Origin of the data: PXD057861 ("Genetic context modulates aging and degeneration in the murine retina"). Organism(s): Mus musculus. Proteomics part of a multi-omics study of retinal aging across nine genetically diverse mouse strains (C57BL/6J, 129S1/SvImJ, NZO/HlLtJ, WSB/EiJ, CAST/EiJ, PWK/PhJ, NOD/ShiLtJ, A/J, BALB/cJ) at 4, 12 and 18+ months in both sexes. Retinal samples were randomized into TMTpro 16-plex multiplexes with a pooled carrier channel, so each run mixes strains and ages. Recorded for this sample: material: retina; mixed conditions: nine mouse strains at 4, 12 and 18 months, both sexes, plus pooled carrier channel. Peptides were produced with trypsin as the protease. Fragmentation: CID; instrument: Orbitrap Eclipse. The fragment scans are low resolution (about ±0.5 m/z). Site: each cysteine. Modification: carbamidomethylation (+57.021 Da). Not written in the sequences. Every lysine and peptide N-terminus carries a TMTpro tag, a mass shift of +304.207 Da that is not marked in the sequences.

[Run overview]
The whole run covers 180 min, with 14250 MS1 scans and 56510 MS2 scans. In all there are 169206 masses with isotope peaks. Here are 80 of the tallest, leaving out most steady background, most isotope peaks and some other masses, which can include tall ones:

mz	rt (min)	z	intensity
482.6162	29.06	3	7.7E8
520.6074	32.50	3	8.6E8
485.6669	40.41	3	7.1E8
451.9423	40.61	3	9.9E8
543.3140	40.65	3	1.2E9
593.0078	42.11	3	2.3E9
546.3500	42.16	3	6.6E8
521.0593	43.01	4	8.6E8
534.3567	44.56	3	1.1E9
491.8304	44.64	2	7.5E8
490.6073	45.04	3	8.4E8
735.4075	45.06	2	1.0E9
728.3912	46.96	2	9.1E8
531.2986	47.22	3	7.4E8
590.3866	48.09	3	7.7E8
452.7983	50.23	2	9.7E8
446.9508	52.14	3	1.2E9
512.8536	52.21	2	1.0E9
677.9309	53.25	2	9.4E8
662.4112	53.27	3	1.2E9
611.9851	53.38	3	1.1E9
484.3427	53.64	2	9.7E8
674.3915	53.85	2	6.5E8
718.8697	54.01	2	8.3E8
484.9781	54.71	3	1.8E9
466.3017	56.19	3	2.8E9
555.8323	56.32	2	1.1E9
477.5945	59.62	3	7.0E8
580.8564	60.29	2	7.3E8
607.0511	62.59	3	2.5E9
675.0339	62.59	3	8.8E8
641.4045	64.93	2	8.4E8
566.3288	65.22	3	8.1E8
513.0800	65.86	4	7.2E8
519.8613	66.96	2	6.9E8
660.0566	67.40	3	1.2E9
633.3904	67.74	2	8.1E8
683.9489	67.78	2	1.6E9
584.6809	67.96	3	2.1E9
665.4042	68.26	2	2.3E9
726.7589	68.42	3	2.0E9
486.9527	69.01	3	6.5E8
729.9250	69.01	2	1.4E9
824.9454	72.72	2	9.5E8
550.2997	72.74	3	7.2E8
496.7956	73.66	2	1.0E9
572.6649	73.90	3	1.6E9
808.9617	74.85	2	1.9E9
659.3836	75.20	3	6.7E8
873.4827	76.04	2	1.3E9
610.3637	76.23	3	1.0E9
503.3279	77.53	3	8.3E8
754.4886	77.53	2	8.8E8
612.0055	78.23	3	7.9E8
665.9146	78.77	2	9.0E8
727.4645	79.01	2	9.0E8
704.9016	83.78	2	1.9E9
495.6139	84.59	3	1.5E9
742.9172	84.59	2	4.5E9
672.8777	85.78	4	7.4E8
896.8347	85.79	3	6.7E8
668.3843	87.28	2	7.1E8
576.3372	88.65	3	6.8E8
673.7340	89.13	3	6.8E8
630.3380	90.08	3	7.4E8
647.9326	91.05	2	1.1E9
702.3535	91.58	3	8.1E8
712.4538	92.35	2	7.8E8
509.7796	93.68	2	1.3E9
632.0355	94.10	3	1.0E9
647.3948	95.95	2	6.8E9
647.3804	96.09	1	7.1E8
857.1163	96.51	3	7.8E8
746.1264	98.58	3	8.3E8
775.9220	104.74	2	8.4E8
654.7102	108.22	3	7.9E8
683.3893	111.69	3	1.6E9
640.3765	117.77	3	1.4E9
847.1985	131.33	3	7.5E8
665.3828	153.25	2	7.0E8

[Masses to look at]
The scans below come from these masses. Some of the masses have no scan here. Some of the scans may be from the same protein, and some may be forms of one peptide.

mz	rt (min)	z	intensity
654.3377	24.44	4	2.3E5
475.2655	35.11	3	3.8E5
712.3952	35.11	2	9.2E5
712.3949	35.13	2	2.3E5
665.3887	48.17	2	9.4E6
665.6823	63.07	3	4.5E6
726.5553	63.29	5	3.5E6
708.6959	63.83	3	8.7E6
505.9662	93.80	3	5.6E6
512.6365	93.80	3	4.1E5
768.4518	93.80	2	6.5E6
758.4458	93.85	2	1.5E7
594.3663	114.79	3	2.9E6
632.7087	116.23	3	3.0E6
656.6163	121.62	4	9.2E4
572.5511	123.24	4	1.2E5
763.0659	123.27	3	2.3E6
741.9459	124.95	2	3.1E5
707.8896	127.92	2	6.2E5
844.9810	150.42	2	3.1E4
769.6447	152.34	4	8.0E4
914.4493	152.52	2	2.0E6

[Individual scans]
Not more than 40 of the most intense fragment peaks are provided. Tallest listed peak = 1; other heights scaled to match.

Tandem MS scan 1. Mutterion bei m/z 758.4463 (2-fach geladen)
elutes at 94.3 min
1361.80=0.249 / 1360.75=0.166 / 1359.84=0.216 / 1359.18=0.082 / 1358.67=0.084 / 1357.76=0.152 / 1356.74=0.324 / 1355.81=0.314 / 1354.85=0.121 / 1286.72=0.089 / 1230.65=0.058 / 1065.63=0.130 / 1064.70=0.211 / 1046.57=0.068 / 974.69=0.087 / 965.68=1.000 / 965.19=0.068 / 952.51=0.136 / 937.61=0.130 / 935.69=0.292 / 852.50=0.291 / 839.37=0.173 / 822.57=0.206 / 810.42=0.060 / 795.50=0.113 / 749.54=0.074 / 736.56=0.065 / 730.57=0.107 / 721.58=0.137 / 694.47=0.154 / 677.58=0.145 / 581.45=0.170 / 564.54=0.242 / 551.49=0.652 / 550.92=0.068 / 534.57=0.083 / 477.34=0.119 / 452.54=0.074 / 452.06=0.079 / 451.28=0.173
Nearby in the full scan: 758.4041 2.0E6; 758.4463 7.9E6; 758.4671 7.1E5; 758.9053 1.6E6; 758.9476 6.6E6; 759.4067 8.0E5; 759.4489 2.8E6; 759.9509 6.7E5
Possible peptides:
1. M[Oxidation]VICQLK, firm, 98%
Peaks accounted for:
  451.28 y1
  452.54 b1
  551.49 b2
  564.54 y2
  749.54 parent-H2O(2+)
  852.50 y4
  952.51 b5
  965.68 y5
  1046.57 y6-H2O
  1064.70 y6

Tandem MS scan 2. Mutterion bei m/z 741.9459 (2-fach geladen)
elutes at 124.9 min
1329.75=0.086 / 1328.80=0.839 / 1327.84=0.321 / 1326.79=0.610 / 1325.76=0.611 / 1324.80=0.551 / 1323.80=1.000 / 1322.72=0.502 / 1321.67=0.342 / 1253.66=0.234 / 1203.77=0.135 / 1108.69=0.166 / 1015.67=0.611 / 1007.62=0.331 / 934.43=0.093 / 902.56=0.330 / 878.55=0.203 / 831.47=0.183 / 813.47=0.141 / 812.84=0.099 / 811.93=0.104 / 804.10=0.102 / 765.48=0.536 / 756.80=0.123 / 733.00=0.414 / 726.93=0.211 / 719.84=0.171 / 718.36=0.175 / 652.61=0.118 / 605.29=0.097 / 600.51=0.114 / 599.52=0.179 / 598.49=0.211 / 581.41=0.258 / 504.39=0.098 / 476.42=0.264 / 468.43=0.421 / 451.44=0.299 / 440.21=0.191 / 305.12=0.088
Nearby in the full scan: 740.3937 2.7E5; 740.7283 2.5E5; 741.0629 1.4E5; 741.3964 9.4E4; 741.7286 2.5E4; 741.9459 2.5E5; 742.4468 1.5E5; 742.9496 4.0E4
Possible peptides:
1. YLALLETLSR, firm, 99%
Peaks accounted for:
  440.21 a1
  468.43 b1
  476.42 y4
  581.41 b2
  605.29 y5
  652.61 b3
  718.36 y6
  733.00 parent-H2O(2+)
  765.48 b4
  813.47 y7-H2O
  831.47 y7
  878.55 b5
  902.56 y8
  1007.62 b6
  1015.67 y9
  1108.69 b7
  1203.77 b8-H2O

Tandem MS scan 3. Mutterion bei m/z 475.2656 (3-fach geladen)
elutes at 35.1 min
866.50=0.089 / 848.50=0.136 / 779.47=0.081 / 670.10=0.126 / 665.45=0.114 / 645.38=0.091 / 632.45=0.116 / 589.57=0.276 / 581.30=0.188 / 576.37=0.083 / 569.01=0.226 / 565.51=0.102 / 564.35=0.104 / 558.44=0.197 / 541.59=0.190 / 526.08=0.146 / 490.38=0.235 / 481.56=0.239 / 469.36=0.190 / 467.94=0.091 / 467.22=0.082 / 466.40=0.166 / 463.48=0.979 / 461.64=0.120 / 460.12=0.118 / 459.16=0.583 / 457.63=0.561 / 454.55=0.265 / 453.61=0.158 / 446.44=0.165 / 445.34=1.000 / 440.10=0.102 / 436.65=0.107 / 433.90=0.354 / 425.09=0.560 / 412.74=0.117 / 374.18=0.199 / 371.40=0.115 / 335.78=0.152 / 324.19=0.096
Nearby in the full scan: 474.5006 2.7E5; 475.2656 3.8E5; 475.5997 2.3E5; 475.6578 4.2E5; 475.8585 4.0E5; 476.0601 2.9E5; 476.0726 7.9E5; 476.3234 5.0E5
Possible peptides:
1. TASTNSIAQAR, firm, 99%
Peaks accounted for:
  374.18 y3
  425.09 b6-H2O(2+)
  433.90 b6(2+)
  445.34 y4
  446.44 y4 iso1
  490.38 b7(2+)
  526.08 b8(2+)
  558.44 y5
  564.35 b3
  645.38 y6
  665.45 b4
  779.47 b5
  866.50 b6

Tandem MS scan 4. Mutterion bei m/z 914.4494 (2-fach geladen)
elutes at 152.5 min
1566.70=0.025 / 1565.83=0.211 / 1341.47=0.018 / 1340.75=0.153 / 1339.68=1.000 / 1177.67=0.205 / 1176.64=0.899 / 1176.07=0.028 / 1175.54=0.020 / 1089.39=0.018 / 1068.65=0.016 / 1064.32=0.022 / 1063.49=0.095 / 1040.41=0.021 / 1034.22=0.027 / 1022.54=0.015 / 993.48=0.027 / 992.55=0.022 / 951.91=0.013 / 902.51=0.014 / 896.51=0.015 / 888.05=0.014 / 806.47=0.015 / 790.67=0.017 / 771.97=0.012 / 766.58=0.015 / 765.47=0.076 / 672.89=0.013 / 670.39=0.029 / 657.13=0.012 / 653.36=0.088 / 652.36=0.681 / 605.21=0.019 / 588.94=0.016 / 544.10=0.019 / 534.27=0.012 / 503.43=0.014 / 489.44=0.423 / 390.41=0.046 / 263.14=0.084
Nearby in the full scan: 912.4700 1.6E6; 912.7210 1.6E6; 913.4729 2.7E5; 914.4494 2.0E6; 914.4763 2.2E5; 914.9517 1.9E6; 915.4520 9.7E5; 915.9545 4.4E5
Possible peptides:
1. AWEDWAIYPEPF, firm, 99%
Peaks accounted for:
  263.14 y2
  489.44 y4
  652.36 y5
  653.36 y5 iso1
  765.47 y6
  766.58 y6 iso1
  806.47 b4
  992.55 b5
  1063.49 b6
  1064.32 b6 iso1
  1176.64 b7
  1177.67 b7 iso1
  1339.68 b8
  1340.75 b8 iso1
  1565.83 b10
  1566.70 b10 iso1

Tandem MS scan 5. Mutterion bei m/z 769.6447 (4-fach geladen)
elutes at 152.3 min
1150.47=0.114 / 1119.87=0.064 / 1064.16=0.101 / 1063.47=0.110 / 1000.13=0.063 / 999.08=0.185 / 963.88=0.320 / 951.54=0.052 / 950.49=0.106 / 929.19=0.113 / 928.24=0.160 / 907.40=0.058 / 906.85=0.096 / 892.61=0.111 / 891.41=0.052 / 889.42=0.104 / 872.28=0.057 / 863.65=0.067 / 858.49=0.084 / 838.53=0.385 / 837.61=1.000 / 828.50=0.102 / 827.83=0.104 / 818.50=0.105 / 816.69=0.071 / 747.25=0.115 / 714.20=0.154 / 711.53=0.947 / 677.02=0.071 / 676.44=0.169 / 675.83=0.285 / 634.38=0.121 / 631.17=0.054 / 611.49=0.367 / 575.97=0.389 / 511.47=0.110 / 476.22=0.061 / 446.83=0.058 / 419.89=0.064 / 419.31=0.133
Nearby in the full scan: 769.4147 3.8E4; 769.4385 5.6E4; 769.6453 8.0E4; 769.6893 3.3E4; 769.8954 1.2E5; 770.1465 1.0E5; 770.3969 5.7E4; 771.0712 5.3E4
Possible peptides:
1. EAEEEEEAEAVEYLAELPEPLLLR, good, 90%
Peaks accounted for:
  419.31 y7(2+)
  446.83 b5(2+)
  511.47 b6(2+)
  575.97 y10(2+) or b7(2+)
  611.49 y5
  634.38 b3
  711.53 b10(2+)
  714.20 y12(2+)
  816.69 b12-H2O(2+)
  827.83 y14(2+)
  837.61 y7
  838.53 y7 iso1
  863.65 y15(2+)
  892.61 b5
  906.85 b13(2+)
  928.24 y16(2+)
  950.49 y8
  951.54 y8 iso1
  963.88 y17(2+) or b14(2+)
  999.08 b15(2+)
  1063.47 b16(2+)
  1150.47 b7

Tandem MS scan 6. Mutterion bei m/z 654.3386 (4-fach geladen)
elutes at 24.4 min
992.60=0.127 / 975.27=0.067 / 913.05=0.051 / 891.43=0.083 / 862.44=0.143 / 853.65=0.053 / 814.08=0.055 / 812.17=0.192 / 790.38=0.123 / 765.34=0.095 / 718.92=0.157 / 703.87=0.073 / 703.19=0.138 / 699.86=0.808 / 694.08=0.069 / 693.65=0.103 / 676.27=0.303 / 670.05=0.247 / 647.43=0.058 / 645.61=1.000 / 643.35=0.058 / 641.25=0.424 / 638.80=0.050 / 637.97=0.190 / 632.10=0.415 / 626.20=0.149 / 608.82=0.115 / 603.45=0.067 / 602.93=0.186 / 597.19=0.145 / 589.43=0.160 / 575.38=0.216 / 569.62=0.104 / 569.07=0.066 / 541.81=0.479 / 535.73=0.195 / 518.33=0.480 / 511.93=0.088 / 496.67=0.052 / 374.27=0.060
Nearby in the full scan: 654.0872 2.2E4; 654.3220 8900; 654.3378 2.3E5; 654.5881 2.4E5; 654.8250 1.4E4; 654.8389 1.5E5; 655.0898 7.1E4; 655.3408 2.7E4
Possible peptides:
1. GNAGDCLANPAVPWGQGIDIQR isolated at M+1, speculative, 35%
Peaks accounted for:
  589.43 b9(2+)
  637.97 b10(2+)
  718.92 y13(2+)
  862.44 b6-NH3
  992.60 b7

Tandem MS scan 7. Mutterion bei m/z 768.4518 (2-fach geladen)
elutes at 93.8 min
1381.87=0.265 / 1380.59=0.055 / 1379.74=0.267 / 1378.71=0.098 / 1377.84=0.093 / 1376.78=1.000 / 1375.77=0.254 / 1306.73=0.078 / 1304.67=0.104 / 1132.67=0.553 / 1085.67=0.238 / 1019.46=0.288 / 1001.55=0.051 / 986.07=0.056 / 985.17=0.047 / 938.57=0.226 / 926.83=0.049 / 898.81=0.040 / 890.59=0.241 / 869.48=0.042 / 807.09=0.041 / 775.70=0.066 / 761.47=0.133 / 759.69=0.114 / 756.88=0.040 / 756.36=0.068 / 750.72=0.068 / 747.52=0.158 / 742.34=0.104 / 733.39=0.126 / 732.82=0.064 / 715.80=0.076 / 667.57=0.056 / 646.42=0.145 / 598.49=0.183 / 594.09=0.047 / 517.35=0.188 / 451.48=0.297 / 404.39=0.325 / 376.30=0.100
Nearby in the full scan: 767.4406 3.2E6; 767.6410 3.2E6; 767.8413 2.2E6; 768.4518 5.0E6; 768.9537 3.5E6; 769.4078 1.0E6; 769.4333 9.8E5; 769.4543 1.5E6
Possible peptides:
1. VIEEYFK, firm, 99%
Peaks accounted for:
  376.30 a1
  404.39 b1
  451.48 y1
  517.35 b2
  598.49 y2
  646.42 b3
  747.52 a4
  759.69 parent-H2O(2+)
  761.47 y3
  775.70 b4
  890.59 y4
  938.57 b5
  1001.55 y5-H2O
  1019.46 y5
  1085.67 b6
  1132.67 y6

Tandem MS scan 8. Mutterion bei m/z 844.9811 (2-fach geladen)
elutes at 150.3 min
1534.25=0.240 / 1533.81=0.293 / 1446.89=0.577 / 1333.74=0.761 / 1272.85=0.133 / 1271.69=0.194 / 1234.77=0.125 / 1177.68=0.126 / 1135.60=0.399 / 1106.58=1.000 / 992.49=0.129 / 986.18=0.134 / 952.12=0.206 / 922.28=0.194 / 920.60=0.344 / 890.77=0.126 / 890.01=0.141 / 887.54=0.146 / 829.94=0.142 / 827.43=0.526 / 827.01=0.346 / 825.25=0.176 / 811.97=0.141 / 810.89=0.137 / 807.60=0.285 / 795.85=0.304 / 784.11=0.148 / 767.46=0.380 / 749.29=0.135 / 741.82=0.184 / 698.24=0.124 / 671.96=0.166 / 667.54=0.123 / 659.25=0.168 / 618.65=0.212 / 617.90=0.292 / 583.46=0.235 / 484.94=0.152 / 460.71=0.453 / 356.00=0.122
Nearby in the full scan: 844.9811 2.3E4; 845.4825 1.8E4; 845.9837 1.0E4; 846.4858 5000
Possible peptides:
1. IFELLADAGVISH, firm, 99%
Peaks accounted for:
  356.00 y3
  583.46 y6
  698.24 y7
  807.60 b4
  920.60 b5
  1106.58 b7
  1177.68 b8
  1234.77 b9
  1271.69 y12
  1272.85 y12 iso1
  1333.74 b10
  1446.89 b11
  1533.81 b12

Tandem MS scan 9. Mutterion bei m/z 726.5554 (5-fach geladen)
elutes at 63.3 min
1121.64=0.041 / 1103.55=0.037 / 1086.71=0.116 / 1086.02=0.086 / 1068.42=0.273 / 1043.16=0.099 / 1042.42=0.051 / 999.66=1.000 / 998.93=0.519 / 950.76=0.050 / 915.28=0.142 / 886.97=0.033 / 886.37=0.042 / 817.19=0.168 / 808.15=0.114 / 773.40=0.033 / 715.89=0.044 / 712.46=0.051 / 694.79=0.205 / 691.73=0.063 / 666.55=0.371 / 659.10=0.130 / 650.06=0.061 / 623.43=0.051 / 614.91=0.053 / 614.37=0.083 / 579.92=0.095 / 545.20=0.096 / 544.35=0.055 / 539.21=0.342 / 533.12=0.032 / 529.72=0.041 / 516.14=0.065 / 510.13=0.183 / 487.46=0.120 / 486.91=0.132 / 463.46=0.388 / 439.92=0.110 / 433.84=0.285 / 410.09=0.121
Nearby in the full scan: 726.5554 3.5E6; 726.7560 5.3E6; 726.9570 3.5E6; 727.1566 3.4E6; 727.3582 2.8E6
Possible peptides:
1. RPAASSAAAASAAASSPAGGGGEAQELLEHCGVCR, good, 90%
Peaks accounted for:
  544.35 b9(2+)
  579.92 b10(2+)
  623.43 b11(2+)
  659.10 b12(2+)
  666.55 y19(3+)
  694.79 b13(2+)
  773.40 b15(2+)
  817.19 b16(2+)
  886.37 y16(2+)
  915.28 y17(2+)
  950.76 y18(2+)
  998.93 y19(2+)
  1042.42 y20(2+)
  1086.02 y21(2+)
  1121.64 y22(2+)

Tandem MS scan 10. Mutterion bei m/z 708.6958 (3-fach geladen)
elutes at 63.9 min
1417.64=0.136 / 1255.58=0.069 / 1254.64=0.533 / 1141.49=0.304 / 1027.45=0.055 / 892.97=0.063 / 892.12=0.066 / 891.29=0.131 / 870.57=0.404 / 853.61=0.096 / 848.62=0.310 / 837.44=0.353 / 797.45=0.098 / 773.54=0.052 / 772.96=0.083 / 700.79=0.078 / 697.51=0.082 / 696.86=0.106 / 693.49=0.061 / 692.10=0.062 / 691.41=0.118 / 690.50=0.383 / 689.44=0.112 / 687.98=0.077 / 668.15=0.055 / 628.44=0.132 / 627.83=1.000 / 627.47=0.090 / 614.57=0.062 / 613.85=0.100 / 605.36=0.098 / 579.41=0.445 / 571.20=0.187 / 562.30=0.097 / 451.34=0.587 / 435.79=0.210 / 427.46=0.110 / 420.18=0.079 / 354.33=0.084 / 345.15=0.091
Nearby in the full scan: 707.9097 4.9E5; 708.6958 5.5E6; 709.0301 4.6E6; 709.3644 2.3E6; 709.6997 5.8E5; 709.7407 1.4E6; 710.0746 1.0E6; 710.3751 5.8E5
Possible peptides:
1. EYAEDDNIYQQK, firm, 99%
Peaks accounted for:
  354.33 y3(2+)
  435.79 y4(2+)
  451.34 y1
  562.30 b7-H2O(2+) or y2-NH3
  571.20 b7(2+)
  579.41 y2
  627.83 b8(2+)
  689.44 y3-H2O
  773.54 b10(2+)
  797.45 b4
  837.44 b11(2+)
  870.57 y4
  1027.45 b6
  1141.49 b7
  1254.64 b8
  1255.58 b8 iso1
  1417.64 b9

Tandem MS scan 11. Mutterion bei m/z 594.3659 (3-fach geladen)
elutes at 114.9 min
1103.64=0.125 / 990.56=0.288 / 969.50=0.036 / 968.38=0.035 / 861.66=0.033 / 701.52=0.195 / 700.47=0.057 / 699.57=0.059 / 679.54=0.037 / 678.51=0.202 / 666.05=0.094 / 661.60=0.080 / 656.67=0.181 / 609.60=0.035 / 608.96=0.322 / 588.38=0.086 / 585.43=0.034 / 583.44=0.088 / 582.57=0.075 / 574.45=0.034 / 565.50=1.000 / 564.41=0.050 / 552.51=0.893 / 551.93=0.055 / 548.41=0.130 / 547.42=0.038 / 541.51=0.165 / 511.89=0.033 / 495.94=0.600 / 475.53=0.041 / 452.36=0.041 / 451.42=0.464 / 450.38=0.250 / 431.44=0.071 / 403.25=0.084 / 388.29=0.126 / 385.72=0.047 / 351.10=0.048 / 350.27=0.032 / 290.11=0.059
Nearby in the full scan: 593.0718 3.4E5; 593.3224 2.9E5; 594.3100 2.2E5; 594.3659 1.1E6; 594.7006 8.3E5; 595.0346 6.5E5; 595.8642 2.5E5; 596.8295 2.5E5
Possible peptides:
1. GIILCELINK, firm, 99%
Peaks accounted for:
  431.44 b5(2+)
  451.42 y1
  452.36 y1 iso1
  495.94 b6(2+)
  547.42 y2-H2O
  548.41 y2-NH3
  552.51 b7(2+)
  565.50 y2
  588.38 b3
  608.96 b8(2+)
  666.05 b9(2+)
  678.51 y3
  679.54 y3 iso1
  701.52 b4
  861.66 b5
  990.56 b6
  1103.64 b7

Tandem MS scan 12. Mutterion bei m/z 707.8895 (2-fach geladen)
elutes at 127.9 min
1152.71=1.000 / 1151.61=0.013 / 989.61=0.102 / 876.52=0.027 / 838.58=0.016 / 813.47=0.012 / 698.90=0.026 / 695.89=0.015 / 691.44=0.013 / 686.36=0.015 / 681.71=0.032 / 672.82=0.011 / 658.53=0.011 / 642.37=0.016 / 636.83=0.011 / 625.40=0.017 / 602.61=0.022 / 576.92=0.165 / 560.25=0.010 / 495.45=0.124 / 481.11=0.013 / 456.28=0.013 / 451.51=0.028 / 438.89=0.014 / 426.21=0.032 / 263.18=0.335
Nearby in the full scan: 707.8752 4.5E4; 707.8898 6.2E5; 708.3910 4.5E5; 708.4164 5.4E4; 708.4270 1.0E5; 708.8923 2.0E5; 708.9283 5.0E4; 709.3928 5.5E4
Possible peptides:
1. VVVCNLYPF, firm, 99%
Peaks accounted for:
  263.18 y2
  426.21 y3
  602.61 b3
  698.90 parent-H2O(2+)
  876.52 b5
  989.61 b6
  1152.71 b7

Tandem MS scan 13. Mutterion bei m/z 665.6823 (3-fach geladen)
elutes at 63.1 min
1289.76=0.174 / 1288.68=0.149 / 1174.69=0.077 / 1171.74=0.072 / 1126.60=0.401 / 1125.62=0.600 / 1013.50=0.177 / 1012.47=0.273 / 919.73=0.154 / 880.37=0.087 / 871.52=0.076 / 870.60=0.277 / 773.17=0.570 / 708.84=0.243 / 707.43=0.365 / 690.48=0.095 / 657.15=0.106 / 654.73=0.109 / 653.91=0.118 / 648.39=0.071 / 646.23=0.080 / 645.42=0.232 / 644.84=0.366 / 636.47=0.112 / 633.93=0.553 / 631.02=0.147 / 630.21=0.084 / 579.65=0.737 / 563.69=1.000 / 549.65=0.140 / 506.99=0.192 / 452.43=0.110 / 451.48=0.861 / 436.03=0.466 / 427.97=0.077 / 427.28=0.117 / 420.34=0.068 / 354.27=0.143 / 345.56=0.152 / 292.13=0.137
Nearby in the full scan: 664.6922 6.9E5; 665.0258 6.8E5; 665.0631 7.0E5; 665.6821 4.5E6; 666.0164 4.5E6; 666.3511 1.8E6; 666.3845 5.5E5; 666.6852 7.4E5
Compared with scan 10, the neutral mass is about 129.04 Da lighter. Recurring here: that scan's y1, y2, y3(2+), y4 and y4(2+). Shifted by that mass, divided by the ion's charge: scan 10's b7 to 1012.47 (b6 here), b7(2+) to 506.99 (b6(2+) here), b8 to 1125.62 (b7 here), b8(2+) to 563.69 (b7(2+) here), b9 to 1288.68 (b8 here).
Possible peptides:
1. YAEDDNIYQQK, firm, 99%
Peaks accounted for:
  354.27 y3(2+)
  436.03 y4(2+)
  451.48 y1
  452.43 y1 iso1
  506.99 b6(2+)
  549.65 y6(2+)
  563.69 b7(2+)
  579.65 y2
  644.84 b8(2+)
  690.48 y3-NH3
  707.43 y3
  708.84 b9(2+)
  773.17 b10(2+)
  870.60 y4
  871.52 y4 iso1
  1012.47 b6
  1013.50 b6 iso1
  1125.62 b7
  1126.60 b7 iso1
  1288.68 b8

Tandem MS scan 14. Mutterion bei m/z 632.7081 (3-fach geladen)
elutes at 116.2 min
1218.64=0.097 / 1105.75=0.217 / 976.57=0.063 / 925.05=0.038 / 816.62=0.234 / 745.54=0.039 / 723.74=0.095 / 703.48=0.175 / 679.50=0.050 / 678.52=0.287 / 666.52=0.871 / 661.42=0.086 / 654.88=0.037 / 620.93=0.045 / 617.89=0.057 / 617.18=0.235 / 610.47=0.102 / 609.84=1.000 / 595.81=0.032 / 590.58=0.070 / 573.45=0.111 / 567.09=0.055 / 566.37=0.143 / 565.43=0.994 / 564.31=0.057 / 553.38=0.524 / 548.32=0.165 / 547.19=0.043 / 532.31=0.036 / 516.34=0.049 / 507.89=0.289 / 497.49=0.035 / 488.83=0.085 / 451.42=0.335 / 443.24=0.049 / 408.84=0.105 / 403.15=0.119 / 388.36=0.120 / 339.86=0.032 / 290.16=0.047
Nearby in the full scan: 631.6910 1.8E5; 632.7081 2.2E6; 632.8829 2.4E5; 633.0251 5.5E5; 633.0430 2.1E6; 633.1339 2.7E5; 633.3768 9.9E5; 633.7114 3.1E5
Compared with scan 11, the neutral mass is about 115.03 Da heavier. The peaks in common include that scan's y1, y2 and y3. Moved by the same mass, divided by the ion's charge: scan 11's b3 to 703.48 (b4 here), b4 to 816.62 (b5 here), b5 to 976.57 (b6 here), b5(2+) to 488.83 (b6(2+) here), b6 to 1105.75 (b7 here).
Possible peptides:
1. DGIILCELINK, firm, 99%
Peaks accounted for:
  339.86 y3(2+)
  408.84 b5(2+)
  451.42 y1
  488.83 b6(2+)
  548.32 y2-NH3
  553.38 b7(2+)
  565.43 y2
  566.37 y2 iso1
  590.58 b3
  609.84 b8(2+)
  661.42 y3-NH3
  666.52 b9(2+)
  678.52 y3
  679.50 y3 iso1
  703.48 b4
  723.74 b10(2+)
  816.62 b5
  976.57 b6
  1105.75 b7
  1218.64 b8

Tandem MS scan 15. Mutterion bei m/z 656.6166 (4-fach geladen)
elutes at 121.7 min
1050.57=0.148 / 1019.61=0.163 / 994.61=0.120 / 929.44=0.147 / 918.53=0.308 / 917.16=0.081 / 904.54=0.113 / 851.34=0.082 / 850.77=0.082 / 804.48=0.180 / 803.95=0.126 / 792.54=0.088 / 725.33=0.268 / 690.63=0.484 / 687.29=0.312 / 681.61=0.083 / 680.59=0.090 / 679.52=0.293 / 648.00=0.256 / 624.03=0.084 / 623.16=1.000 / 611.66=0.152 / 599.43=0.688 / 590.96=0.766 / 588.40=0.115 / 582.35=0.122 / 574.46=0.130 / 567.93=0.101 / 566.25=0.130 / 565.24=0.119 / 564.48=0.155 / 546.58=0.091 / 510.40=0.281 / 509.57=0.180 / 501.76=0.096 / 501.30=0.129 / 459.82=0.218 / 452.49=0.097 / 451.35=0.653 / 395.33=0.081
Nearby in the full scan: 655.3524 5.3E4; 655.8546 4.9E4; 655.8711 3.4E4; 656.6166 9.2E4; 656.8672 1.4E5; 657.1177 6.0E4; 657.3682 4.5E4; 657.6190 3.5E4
Possible peptides:
1. QSVIGDINIGACPAMLDLK, firm, 99%
Peaks accounted for:
  451.35 y1
  452.49 y1 iso1
  546.58 y7(2+) or y2-H2O
  564.48 y2
  623.16 b9(2+)
  679.52 y3
  680.59 y3 iso1
  687.29 b11(2+)
  690.63 y10(2+)
  792.54 y4
  803.95 y12(2+)
  904.54 b6
  994.61 y6

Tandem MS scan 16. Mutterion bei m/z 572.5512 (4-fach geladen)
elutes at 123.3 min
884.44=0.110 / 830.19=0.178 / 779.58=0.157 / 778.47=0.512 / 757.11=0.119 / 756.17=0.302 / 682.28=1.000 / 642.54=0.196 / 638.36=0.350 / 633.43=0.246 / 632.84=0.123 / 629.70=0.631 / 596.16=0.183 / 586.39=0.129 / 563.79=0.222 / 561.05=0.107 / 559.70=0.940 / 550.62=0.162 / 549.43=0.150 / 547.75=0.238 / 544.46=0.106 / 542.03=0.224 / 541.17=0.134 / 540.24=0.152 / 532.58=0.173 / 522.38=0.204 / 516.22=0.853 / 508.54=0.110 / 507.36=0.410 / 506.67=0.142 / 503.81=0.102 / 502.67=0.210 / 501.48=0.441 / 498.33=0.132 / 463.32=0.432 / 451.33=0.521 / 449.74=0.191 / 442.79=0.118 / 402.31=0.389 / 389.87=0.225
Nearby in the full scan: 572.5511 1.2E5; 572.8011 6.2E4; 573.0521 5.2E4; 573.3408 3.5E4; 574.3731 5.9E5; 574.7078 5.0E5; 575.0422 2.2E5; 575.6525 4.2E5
Possible peptides:
1. LMNDFSSALNNFQVVQR, firm, 99%
Peaks accounted for:
  402.31 y3
  501.48 y4
  549.43 b2
  559.70 y9(2+)
  638.36 y11(2+)
  642.54 b9(2+)
  682.28 y12(2+)
  778.47 b4
  779.58 b4 iso1
  830.19 b12(2+)

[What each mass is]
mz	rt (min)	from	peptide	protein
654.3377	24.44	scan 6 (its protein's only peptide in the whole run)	GNAGDCLANPAVPWGQGIDIQR isolated at M+1 (only a guess)	Gria1, if the peptide is right (rests on one peptide)
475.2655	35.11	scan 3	TASTNSIAQAR	Gng12
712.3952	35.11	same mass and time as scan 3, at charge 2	TASTNSIAQAR	Gng12
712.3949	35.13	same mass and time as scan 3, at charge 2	TASTNSIAQAR	Gng12
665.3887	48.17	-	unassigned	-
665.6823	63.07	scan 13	YAEDDNIYQQK	Otub1
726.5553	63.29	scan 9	RPAASSAAAASAAASSPAGGGGEAQELLEHCGVCR	Trim28
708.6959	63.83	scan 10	EYAEDDNIYQQK	Otub1
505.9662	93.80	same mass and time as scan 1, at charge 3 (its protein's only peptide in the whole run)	M[Oxidation]VICQLK	Tesmin (rests on one peptide)
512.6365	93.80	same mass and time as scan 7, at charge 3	VIEEYFK	Rps12
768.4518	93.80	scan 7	VIEEYFK	Rps12
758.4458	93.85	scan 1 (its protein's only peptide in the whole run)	M[Oxidation]VICQLK	Tesmin (rests on one peptide)
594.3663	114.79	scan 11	GIILCELINK	Cnn3
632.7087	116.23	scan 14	DGIILCELINK	Cnn3
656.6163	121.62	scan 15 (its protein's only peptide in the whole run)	QSVIGDINIGACPAMLDLK	Acbd7 (rests on one peptide)
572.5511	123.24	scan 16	LMNDFSSALNNFQVVQR	Stx12
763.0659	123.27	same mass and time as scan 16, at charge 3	LMNDFSSALNNFQVVQR	Stx12
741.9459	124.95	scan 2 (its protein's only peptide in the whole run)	YLALLETLSR	Slc12a9 (rests on one peptide)
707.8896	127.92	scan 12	VVVCNLYPF	Atic
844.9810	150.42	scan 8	IFELLADAGVISH	Fryl
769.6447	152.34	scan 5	EAEEEEEAEAVEYLAELPEPLLLR	Fbxo2
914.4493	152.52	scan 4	AWEDWAIYPEPF	U2surp

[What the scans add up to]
- Scans 10 and 13: 2 peptides of Ubiquitin thioesterase OTUB1 (Otub1, Q7TQI3). These scans cover residues 60-71 of its 271 residues.
- Scans 11 and 14: 2 peptides of Calponin-3 (Cnn3, Q9DAW9). These scans cover residues 54-64 of its 330 residues.